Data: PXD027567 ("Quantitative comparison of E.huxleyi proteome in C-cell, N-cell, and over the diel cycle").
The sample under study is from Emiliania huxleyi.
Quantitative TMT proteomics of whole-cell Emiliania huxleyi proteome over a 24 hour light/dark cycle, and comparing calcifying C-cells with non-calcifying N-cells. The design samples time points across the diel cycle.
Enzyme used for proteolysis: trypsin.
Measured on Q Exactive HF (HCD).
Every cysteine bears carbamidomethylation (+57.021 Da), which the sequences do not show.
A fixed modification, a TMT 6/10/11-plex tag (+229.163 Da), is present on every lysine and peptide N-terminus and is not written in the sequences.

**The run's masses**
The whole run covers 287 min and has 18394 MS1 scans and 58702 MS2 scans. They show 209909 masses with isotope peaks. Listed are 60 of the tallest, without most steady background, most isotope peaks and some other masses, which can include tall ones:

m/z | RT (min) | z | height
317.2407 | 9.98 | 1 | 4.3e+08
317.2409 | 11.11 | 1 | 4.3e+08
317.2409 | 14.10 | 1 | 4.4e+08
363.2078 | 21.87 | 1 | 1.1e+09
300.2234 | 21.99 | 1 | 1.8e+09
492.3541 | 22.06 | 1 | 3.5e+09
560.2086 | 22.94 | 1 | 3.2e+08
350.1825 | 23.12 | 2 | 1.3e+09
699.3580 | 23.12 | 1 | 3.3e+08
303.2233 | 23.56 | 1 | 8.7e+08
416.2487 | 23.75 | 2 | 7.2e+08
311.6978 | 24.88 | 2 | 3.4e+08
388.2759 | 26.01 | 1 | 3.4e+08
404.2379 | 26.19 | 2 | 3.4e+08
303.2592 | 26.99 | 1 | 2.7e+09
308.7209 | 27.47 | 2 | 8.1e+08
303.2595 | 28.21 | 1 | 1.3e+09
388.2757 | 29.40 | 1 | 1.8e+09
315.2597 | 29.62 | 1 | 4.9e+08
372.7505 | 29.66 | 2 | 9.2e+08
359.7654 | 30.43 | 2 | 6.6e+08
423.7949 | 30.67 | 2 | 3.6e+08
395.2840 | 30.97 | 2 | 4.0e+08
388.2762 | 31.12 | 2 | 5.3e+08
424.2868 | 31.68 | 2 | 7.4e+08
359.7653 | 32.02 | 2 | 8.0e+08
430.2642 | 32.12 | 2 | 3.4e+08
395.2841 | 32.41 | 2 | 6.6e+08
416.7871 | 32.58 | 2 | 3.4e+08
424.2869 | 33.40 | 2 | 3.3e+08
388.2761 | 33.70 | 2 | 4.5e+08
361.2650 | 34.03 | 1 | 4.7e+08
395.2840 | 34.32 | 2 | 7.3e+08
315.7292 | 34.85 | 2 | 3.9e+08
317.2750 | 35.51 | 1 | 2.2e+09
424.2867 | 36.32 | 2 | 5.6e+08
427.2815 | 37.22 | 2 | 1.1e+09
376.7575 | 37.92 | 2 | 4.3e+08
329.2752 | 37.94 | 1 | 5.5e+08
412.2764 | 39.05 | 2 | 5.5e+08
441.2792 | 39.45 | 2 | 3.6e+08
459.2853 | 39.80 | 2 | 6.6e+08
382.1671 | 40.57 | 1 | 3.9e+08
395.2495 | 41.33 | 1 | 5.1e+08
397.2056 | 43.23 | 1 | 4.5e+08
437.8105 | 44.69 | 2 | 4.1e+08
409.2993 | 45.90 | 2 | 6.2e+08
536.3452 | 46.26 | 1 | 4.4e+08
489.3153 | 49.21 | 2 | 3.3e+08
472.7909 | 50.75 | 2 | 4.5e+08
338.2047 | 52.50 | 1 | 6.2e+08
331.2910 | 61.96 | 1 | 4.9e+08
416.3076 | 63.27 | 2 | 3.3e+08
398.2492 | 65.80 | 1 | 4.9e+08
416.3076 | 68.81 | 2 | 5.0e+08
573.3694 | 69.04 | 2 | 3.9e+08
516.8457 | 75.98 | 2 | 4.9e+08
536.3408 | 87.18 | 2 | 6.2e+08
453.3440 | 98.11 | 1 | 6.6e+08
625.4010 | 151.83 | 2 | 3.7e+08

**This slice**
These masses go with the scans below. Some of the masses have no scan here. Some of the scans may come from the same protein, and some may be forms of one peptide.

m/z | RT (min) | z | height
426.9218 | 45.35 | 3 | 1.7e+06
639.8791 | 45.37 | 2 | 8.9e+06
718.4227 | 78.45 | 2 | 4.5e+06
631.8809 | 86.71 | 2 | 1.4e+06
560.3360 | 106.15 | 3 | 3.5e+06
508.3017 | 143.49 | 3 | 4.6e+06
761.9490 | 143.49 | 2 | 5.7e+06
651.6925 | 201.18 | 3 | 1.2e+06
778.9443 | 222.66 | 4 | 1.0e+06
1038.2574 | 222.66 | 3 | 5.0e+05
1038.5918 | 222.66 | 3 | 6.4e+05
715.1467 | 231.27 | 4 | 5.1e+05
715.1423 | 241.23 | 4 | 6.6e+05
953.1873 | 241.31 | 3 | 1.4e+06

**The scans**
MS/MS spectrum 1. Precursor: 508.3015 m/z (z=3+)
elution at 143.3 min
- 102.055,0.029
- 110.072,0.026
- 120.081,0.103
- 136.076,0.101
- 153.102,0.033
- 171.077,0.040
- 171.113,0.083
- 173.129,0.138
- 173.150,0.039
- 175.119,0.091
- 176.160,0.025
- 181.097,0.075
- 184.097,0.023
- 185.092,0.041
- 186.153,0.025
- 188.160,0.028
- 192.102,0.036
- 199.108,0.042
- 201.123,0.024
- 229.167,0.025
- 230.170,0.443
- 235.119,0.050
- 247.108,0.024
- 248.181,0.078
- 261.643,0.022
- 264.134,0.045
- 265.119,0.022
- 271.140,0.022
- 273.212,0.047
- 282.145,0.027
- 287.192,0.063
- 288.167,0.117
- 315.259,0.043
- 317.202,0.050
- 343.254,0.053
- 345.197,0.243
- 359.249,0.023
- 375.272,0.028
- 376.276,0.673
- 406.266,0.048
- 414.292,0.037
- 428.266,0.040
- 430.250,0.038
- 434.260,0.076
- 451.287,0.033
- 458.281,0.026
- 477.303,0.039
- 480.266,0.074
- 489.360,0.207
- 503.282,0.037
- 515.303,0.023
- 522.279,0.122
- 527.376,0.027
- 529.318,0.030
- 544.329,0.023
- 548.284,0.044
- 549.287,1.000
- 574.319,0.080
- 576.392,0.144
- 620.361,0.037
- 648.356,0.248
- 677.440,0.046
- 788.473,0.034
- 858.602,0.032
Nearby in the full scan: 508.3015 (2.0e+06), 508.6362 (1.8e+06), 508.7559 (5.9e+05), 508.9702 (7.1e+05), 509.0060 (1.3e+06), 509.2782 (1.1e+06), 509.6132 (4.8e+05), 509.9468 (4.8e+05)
Ion assignments: 376.276 is y1; 489.360 is y2; 576.392 is y3; 677.440 is y4; 287.192 is b1; 434.260 is b2; 549.287 is b3; 648.356 is b4; 359.249 is y1-NH3; 406.266 is a2; 620.361 is a4; 171.113 is PT-CO internal; 173.129 is SI-CO internal; 181.097 is PT-H2O internal; 199.108 is PT internal; 201.123 is SI internal; 120.081 is imm. F; 230.170 is whole tag
Rank 1: GFDVPTTSIK
P(correct): 99%
Also possible: -
From: ABC transporter domain-containing protein (EHUX00137_LOCUS14760, A0A7S3W9T2)

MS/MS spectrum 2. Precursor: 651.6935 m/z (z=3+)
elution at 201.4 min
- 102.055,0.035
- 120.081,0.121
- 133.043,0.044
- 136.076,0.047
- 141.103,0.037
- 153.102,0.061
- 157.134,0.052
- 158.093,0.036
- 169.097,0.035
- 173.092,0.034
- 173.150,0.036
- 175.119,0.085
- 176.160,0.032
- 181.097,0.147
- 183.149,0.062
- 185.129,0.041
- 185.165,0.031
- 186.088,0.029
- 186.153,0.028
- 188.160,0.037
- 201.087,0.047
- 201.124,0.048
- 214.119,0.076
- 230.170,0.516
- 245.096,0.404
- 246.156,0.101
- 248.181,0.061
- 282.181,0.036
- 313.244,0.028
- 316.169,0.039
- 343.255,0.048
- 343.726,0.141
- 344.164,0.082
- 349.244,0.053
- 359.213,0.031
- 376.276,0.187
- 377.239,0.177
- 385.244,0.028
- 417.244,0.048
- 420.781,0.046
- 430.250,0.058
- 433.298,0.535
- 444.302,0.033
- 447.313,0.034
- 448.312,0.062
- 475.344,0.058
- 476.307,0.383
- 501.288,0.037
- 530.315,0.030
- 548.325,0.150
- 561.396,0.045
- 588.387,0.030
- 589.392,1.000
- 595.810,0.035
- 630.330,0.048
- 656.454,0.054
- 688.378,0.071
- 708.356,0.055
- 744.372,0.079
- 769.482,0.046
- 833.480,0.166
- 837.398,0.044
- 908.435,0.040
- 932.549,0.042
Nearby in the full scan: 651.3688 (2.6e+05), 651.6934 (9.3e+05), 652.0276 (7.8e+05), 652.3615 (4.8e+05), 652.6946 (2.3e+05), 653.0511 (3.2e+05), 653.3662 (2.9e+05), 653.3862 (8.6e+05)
Ion assignments: 376.276 is y1; 433.298 is y2; 548.325 is y3; 708.356 is y4; 837.398 is y5; 908.435 is y6; 377.239 is b1; 476.307 is b2; 589.392 is b3; 833.480 is b5; 932.549 is b6; 530.315 is y3-H2O; 769.482 is b5-CH4SO; 349.244 is a1; 448.312 is a2; 561.396 is a3; 157.134 is LA-CO internal; 173.092 is AE-CO internal; 185.129 is LA internal; 201.087 is AE internal; 245.096 is PM[Oxidation] internal; 344.164 is PM[Oxidation]V internal; 102.055 is imm. E; 120.081 is imm. F; 133.043 is imm. C(cam); 230.170 is whole tag
Rank 1: FVIPM[Oxidation]VLAECDGK
P(correct): 99%
Also possible: -
From: ABC transporter domain-containing protein (EHUX00137_LOCUS14760, A0A7S3W9T2)

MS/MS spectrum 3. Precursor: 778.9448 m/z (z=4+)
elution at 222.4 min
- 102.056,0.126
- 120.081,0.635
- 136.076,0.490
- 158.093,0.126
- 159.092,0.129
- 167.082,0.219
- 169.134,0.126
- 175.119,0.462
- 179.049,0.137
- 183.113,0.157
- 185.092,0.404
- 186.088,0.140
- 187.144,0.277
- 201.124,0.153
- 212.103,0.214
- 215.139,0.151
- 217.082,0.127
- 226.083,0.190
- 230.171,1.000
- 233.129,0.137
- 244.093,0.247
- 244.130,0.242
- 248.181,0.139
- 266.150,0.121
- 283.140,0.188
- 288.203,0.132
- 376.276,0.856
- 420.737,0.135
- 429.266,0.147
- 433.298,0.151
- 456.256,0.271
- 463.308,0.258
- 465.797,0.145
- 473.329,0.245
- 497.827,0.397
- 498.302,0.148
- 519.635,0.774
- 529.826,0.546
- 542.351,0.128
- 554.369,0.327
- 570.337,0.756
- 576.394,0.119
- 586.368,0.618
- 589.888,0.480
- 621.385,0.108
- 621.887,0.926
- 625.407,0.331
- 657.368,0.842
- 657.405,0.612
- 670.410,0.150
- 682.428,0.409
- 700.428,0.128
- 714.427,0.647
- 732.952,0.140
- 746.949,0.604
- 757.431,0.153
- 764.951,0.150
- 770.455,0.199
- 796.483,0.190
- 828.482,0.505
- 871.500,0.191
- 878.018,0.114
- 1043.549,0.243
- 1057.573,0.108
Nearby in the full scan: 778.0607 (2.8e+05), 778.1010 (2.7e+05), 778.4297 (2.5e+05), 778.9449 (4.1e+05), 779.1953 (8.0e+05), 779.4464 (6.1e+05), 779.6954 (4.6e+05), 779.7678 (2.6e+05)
Ion assignments: 175.119 is y1; 288.203 is y2; 570.337 is y5; 657.368 is y6; 770.455 is y7; 871.500 is y8; 1043.549 is y10; 465.797 is b4^2+; 529.826 is b5^2+; 586.368 is b6^2+; 621.887 is b7^2+; 657.405 is b8^2+; 714.427 is b9^2+; 828.482 is b11^2+; 878.018 is b12^2+; 158.093 is y1-NH3; 456.256 is y4-NH3; 283.140 is PNA internal; 102.056 is imm. E; 230.171 is whole tag
Rank 1: M[Oxidation]KPVQLAANEVVTTLGDTLSPNALR
P(correct): 99%
Also possible: -
From: ABC transporter domain-containing protein (EHUX00137_LOCUS14760, A0A7S3W9T2)

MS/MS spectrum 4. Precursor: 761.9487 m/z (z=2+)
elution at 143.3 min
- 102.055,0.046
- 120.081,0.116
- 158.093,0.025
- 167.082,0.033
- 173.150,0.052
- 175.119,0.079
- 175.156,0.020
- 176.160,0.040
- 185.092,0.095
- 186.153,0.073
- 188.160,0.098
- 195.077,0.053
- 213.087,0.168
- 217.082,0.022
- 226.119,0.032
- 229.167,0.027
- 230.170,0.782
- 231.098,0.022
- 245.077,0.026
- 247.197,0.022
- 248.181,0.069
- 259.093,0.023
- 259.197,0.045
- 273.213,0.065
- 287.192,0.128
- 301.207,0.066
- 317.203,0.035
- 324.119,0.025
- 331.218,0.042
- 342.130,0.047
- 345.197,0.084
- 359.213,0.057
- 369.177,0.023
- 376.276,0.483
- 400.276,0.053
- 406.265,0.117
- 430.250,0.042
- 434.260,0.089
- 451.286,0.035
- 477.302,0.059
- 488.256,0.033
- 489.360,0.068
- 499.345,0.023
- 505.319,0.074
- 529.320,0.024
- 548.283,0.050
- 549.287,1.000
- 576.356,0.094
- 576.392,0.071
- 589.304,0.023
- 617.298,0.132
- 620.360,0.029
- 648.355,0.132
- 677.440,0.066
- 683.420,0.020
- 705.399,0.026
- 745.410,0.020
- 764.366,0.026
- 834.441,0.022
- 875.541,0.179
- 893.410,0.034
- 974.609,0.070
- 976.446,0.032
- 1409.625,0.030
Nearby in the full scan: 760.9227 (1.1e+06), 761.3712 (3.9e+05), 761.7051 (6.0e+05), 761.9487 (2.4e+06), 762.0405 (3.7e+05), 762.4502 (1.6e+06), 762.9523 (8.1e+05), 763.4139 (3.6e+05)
The same neutral mass as scan 1, at another charge and at about the same time. Recurring here: that scan's b1, b2, b3, b4, y1, y2, y3 and y4.
Ion assignments: 376.276 is y1; 489.360 is y2; 576.392 is y3; 677.440 is y4; 875.541 is y6; 974.609 is y7; 287.192 is b1; 434.260 is b2; 549.287 is b3; 648.355 is b4; 745.410 is b5; 259.197 is a1; 406.265 is a2; 620.360 is a4; 120.081 is imm. F; 230.170 is whole tag
Rank 1: GFDVPTTSIK
P(correct): 99%
Also possible: -
From: ABC transporter domain-containing protein (EHUX00137_LOCUS14760, A0A7S3W9T2)

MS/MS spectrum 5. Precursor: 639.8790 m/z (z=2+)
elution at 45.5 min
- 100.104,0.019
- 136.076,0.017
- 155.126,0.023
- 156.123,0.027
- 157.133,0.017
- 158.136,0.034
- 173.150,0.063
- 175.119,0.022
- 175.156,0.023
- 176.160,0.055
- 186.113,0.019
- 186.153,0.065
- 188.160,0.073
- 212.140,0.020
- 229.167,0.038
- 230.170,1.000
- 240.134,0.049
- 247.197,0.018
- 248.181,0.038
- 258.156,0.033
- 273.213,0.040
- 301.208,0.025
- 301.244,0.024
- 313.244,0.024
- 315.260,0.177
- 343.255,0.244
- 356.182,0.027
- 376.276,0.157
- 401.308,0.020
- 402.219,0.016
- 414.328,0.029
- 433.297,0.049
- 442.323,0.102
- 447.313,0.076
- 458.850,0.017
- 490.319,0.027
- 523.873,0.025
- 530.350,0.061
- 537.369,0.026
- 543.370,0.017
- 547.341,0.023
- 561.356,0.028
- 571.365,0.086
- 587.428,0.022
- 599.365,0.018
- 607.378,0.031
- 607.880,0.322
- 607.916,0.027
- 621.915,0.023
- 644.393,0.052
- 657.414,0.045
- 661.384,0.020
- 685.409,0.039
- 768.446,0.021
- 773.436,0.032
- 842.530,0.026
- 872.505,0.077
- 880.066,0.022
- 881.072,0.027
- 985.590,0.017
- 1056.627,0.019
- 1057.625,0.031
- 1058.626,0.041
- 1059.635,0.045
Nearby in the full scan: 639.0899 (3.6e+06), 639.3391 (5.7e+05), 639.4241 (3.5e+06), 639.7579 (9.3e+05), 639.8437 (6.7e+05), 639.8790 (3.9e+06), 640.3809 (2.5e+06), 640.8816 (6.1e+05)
Ion assignments: 376.276 is y1; 447.313 is y2; 343.255 is b1; 442.323 is b2; 571.365 is b3; 685.409 is b4; 530.350 is y3-CH4SO; 644.393 is y4-CH4SO; 773.436 is y5-CH4SO; 872.505 is y6-CH4SO; 768.446 is b5-CH4SO; 315.260 is a1; 414.328 is a2; 543.370 is a3; 657.414 is a4; 607.880 is parent-CH4SO^2+; 230.170 is whole tag
Rank 1: IVENM[Oxidation]AK
P(correct): 99%
Also possible: -
From: ABC transporter domain-containing protein (EHUX00137_LOCUS14760, A0A7S3W9T2)

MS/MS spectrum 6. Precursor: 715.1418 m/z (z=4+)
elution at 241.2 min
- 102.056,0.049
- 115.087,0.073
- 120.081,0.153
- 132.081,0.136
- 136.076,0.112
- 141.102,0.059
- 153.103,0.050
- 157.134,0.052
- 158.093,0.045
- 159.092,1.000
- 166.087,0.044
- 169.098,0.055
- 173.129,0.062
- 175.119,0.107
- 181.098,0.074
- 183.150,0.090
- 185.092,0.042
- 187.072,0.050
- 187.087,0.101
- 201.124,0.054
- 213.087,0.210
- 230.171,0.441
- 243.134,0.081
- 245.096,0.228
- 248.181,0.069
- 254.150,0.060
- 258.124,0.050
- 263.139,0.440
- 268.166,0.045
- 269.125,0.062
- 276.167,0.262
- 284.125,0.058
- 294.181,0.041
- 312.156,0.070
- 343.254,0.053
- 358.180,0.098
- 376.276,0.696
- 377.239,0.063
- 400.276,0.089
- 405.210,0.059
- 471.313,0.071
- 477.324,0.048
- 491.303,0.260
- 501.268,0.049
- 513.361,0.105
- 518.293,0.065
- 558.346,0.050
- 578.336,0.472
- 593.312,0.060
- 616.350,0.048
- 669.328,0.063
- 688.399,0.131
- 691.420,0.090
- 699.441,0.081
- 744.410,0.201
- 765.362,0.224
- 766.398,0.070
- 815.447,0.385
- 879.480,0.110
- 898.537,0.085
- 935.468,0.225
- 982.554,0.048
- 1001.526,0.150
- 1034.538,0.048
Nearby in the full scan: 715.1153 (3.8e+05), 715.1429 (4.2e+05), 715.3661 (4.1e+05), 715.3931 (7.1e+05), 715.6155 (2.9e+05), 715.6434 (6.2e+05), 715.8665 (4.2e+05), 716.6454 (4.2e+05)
Ion assignments: 376.276 is y1; 491.303 is y2; 578.336 is y3; 691.420 is y4; 343.254 is b1; 400.276 is b2; 471.313 is b3; 558.346 is b4; 744.410 is b6; 815.447 is b7; 1001.526 is b8; 141.102 is AP-CO internal; 169.098 is AP internal; 173.129 is LS-CO internal; 185.092 is PD-CO internal; 187.072 is GE internal; 201.124 is LS internal; 213.087 is PD internal; 243.134 is IE internal; 245.096 is PM[Oxidation] internal; 258.124 is AW internal; 312.156 is PDV internal; 358.180 is PM[Oxidation]L internal; 669.328 is PM[Oxidation]LPDV internal; 102.056 is imm. E; 159.092 is imm. W; 230.171 is whole tag
Rank 1: LGASGEAWIAPM[Oxidation]LPDVIEALSDK
P(correct): 99%
Also possible: -
From: ABC transporter domain-containing protein (EHUX00137_LOCUS14760, A0A7S3W9T2)

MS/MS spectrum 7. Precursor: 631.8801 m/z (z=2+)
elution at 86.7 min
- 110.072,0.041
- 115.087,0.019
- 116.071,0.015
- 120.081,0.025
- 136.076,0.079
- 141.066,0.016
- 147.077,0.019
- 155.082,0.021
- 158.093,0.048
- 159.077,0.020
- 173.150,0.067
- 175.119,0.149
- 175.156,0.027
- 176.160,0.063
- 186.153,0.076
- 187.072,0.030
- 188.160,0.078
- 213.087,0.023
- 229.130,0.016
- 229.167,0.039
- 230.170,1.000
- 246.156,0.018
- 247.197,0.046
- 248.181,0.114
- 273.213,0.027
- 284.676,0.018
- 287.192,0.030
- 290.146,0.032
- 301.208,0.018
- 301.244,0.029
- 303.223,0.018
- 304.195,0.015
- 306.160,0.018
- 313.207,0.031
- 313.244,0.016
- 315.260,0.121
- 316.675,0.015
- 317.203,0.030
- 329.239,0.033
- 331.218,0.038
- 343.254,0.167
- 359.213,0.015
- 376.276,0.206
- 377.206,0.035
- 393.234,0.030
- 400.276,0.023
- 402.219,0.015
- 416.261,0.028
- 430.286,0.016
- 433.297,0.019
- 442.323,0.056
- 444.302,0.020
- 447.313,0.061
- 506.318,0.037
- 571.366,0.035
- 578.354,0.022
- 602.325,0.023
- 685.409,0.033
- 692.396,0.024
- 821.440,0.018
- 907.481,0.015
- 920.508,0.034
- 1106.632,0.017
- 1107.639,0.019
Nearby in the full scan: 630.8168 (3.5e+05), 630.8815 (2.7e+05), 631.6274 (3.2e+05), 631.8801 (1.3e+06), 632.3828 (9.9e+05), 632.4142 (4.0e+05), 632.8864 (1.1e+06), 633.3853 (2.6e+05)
Compared with scan 5, this peptide measures about 16.00 Da lighter. Shared peaks include that scan's b1, b2, b3, b4, y1 and y2.
Ion assignments: 376.276 is y1; 447.313 is y2; 578.354 is y3; 692.396 is y4; 821.440 is y5; 920.508 is y6; 343.254 is b1; 442.323 is b2; 571.366 is b3; 685.409 is b4; 430.286 is y2-NH3; 402.219 is y5-H2O^2+; 315.260 is a1; 230.170 is whole tag
Rank 1: IVENMAK
P(correct): 99%
Also possible: -
From: ABC transporter domain-containing protein (EHUX00137_LOCUS14760, A0A7S3W9T2)

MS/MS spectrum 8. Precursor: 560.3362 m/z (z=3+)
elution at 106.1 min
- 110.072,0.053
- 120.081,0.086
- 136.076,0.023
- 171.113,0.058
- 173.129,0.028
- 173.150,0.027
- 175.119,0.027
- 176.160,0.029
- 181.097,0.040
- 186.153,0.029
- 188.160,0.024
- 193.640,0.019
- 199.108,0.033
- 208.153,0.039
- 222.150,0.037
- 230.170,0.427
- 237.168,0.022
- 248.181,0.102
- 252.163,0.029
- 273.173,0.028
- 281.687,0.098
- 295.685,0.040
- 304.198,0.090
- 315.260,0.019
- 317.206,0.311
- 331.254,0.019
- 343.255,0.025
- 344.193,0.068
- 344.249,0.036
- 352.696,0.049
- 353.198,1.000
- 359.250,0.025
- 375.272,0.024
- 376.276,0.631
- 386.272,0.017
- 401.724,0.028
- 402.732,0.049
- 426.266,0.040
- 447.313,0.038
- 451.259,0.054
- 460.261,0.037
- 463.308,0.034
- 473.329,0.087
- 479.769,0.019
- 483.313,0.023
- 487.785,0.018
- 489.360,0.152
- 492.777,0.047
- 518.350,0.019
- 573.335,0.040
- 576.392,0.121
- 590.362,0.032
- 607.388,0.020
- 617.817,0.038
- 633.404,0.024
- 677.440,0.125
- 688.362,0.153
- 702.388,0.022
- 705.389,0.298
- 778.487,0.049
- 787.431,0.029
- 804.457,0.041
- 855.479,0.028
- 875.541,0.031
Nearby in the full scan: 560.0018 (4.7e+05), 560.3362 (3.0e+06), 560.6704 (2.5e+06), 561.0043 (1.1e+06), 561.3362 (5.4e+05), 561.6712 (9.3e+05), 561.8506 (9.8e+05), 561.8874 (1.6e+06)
Compared with scan 4, this peptide measures about 156.10 Da heavier. The peaks in common include scan 4's y1, y2, y3, y4 and y6. Moved by the same mass: scan 4's b2 to 590.362 (b3 here), b3 to 705.389 (b4 here), b4 to 804.457 (b5 here).
Ion assignments: 376.276 is y1; 489.360 is y2; 576.392 is y3; 677.440 is y4; 778.487 is y5; 875.541 is y6; 386.272 is b1; 193.640 is b1^2+; 222.150 is b2^2+; 590.362 is b3; 295.685 is b3^2+; 705.389 is b4; 353.198 is b4^2+; 804.457 is b5; 402.732 is b5^2+; 451.259 is b6^2+; 359.250 is y1-NH3; 426.266 is b2-NH3; 573.335 is b3-NH3; 688.362 is b4-NH3; 344.193 is b4-H2O^2+; 787.431 is b5-NH3; 492.777 is b7-H2O^2+; 171.113 is PT-CO internal; 181.097 is PT-H2O internal; 199.108 is PT internal; 120.081 is imm. F; 230.170 is whole tag
Rank 1: RGFDVPTTSIK
P(correct): 99%
Also possible: -
From: ABC transporter domain-containing protein (EHUX00137_LOCUS14760, A0A7S3W9T2)

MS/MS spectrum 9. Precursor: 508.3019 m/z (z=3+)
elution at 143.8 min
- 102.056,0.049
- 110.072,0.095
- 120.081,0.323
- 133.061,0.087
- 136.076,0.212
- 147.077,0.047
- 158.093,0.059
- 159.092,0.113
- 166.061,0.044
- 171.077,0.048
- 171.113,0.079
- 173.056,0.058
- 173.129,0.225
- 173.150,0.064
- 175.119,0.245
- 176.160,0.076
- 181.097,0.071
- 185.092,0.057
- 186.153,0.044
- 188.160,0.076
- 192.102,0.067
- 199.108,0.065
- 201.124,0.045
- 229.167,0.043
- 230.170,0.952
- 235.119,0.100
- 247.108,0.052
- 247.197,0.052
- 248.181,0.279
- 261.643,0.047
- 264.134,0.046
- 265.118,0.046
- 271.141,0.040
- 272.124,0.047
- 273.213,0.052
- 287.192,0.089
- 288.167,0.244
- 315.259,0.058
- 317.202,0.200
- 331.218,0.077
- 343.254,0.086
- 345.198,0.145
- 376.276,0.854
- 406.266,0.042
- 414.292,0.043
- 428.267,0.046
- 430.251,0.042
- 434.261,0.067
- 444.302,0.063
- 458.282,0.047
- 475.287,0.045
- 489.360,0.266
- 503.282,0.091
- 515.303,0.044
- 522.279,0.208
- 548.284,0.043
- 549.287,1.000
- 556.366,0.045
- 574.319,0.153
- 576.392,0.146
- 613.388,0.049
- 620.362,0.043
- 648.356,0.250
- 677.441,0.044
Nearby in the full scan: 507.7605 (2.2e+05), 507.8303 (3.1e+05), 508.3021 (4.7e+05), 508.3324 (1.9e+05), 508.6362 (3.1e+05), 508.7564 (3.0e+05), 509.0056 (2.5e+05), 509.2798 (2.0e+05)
Same neutral mass as scan 4, at another charge. Recurring here: that scan's b1, b2, b3, b4, y1, y2, y3 and y4.
Ion assignments: 376.276 is y1; 489.360 is y2; 576.392 is y3; 677.441 is y4; 287.192 is b1; 434.261 is b2; 549.287 is b3; 648.356 is b4; 406.266 is a2; 620.362 is a4; 120.081 is imm. F; 230.170 is whole tag
Rank 1: GFDVPTTSIK
P(correct): 99%
Also possible: -
From: ABC transporter domain-containing protein (EHUX00137_LOCUS14760, A0A7S3W9T2)

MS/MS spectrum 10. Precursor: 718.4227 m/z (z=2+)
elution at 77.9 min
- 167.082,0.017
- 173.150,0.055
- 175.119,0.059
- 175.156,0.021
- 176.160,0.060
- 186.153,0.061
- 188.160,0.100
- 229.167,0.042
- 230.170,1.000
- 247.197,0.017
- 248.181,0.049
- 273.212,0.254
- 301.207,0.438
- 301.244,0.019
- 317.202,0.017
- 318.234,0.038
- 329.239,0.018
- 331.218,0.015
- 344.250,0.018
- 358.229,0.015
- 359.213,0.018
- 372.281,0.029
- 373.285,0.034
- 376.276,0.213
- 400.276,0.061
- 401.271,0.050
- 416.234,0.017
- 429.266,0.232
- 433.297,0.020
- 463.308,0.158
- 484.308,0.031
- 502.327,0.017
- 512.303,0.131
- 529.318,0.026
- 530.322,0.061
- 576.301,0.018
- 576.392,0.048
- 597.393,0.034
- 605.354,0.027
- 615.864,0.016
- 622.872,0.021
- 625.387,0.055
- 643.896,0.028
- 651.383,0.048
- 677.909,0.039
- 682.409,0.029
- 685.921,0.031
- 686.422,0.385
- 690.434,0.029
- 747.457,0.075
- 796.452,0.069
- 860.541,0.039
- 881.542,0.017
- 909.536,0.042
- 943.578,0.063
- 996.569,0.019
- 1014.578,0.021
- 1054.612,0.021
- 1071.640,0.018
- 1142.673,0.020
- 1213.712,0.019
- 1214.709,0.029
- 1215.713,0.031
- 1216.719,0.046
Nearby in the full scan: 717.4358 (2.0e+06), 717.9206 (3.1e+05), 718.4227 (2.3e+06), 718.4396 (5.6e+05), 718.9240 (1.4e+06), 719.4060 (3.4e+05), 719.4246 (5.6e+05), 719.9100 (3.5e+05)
Ion assignments: 376.276 is y1; 463.308 is y2; 576.392 is y3; 690.434 is y4; 747.457 is y5; 860.541 is y6; 301.207 is b1; 429.266 is b2; 576.301 is b3; 943.578 is y7-CH4SO; 1071.640 is y8-CH4SO; 512.303 is b3-CH4SO; 625.387 is b4-CH4SO; 682.409 is b5-CH4SO; 796.452 is b6-CH4SO; 909.536 is b7-CH4SO; 996.569 is b8-CH4SO; 273.212 is a1; 401.271 is a2; 686.422 is parent-CH4SO^2+; 230.170 is whole tag
Rank 1: AQM[Oxidation]LGNLSK
P(correct): 99%
Also possible: -
From: ABC transporter domain-containing protein (EHUX00137_LOCUS14760, A0A7S3W9T2)

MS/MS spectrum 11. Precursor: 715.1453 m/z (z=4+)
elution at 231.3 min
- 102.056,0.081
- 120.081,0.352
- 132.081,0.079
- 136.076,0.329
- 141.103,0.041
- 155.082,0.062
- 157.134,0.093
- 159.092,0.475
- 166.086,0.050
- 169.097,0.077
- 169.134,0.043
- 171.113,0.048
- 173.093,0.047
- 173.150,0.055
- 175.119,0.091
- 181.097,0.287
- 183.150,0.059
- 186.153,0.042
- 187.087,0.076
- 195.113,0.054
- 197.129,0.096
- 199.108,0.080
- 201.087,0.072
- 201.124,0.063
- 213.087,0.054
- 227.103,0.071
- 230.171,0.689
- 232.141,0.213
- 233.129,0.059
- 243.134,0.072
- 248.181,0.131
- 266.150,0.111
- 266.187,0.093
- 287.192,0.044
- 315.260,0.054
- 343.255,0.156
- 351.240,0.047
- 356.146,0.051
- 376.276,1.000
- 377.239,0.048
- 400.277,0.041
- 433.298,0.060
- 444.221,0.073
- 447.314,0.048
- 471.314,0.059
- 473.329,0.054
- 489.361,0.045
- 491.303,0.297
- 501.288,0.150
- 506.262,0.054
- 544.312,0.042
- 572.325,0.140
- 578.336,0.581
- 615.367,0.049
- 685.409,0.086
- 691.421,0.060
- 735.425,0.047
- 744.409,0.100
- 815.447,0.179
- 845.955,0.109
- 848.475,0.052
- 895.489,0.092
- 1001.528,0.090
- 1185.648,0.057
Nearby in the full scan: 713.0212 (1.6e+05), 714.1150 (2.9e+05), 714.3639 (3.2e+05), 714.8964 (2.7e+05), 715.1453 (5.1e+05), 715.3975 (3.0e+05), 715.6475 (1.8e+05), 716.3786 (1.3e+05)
The same precursor as scan 6, but 10 min earlier. Recurring here: scan 6's b3, b6, b7, b8, y1, y2, y3 and y4.
Ion assignments: 376.276 is y1; 491.303 is y2; 578.336 is y3; 691.421 is y4; 343.255 is b1; 400.277 is b2; 471.314 is b3; 615.367 is b5; 744.409 is b6; 815.447 is b7; 1001.528 is b8; 1185.648 is b10; 315.260 is a1; 102.056 is imm. E; 159.092 is imm. W; 230.171 is whole tag
Rank 1: LGASGEAWIAPM[Oxidation]LPDVIEALSDK
P(correct): 99%
Also possible: -
From: ABC transporter domain-containing protein (EHUX00137_LOCUS14760, A0A7S3W9T2)

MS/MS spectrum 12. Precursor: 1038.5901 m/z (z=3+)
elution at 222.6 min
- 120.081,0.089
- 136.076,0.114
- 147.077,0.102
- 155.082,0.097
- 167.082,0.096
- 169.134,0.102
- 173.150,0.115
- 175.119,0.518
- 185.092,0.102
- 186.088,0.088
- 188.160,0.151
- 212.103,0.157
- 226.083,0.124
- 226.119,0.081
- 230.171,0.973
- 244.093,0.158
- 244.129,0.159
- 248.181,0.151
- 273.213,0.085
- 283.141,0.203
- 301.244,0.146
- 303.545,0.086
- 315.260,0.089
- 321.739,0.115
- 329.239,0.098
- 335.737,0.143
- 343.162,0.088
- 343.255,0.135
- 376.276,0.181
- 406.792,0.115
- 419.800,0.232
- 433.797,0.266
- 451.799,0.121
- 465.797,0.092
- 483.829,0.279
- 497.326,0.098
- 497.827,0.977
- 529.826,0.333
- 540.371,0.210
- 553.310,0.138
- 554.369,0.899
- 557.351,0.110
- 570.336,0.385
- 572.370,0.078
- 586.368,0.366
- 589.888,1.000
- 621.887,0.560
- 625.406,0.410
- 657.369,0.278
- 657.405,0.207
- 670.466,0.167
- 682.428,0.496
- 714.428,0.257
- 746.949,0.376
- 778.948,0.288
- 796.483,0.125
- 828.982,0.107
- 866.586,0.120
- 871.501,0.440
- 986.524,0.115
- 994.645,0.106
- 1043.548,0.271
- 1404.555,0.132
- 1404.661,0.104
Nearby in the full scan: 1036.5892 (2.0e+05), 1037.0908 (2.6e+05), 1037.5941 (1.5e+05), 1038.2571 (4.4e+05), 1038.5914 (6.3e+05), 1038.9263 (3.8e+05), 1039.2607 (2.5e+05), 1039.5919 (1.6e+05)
Ion assignments: 175.119 is y1; 570.336 is y5; 657.369 is y6; 871.501 is y8; 986.524 is y9; 1043.548 is y10; 465.797 is b4^2+; 529.826 is b5^2+; 586.368 is b6^2+; 621.887 is b7^2+; 657.405 is b8^2+; 714.428 is b9^2+; 778.948 is b10^2+; 553.310 is y5-NH3; 670.466 is b2-CH4SO; 866.586 is b4-CH4SO; 994.645 is b5-CH4SO; 283.141 is PNA internal; 343.162 is NEV internal; 230.171 is whole tag
Rank 1: M[Oxidation]KPVQLAANEVVTTLGDTLSPNALR isolated at M+1
P(correct): 98%
Also possible: -
From: ABC transporter domain-containing protein (EHUX00137_LOCUS14760, A0A7S3W9T2)

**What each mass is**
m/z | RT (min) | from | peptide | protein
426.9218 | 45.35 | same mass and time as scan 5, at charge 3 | IVENM[Oxidation]AK | ABC transporter domain-containing protein (A0A7S3W9T2)
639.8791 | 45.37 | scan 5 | IVENM[Oxidation]AK | ABC transporter domain-containing protein (A0A7S3W9T2)
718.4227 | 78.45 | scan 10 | AQM[Oxidation]LGNLSK | ABC transporter domain-containing protein (A0A7S3W9T2)
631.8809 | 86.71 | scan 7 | IVENMAK | ABC transporter domain-containing protein (A0A7S3W9T2)
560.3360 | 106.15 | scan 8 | RGFDVPTTSIK | ABC transporter domain-containing protein (A0A7S3W9T2)
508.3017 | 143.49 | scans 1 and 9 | GFDVPTTSIK | ABC transporter domain-containing protein (A0A7S3W9T2)
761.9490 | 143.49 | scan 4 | GFDVPTTSIK | ABC transporter domain-containing protein (A0A7S3W9T2)
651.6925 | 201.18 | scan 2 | FVIPM[Oxidation]VLAECDGK | ABC transporter domain-containing protein (A0A7S3W9T2)
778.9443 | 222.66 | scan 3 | M[Oxidation]KPVQLAANEVVTTLGDTLSPNALR | ABC transporter domain-containing protein (A0A7S3W9T2)
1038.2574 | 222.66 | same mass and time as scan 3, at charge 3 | M[Oxidation]KPVQLAANEVVTTLGDTLSPNALR | ABC transporter domain-containing protein (A0A7S3W9T2)
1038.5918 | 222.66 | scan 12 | M[Oxidation]KPVQLAANEVVTTLGDTLSPNALR isolated at M+1 | ABC transporter domain-containing protein (A0A7S3W9T2)
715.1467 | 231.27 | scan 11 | LGASGEAWIAPM[Oxidation]LPDVIEALSDK | ABC transporter domain-containing protein (A0A7S3W9T2)
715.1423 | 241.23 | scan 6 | LGASGEAWIAPM[Oxidation]LPDVIEALSDK | ABC transporter domain-containing protein (A0A7S3W9T2)
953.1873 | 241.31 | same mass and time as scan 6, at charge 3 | LGASGEAWIAPM[Oxidation]LPDVIEALSDK | ABC transporter domain-containing protein (A0A7S3W9T2)

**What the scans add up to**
- Scans 1, 2, 3, 4, 5, 6, 7, 8, 9, 10, 11 and 12: 7 peptides of ABC transporter domain-containing protein (EHUX00137_LOCUS14760, A0A7S3W9T2). These scans cover residues 93-153, 161-169, 264-274 and 280-286 of its 1012 residues.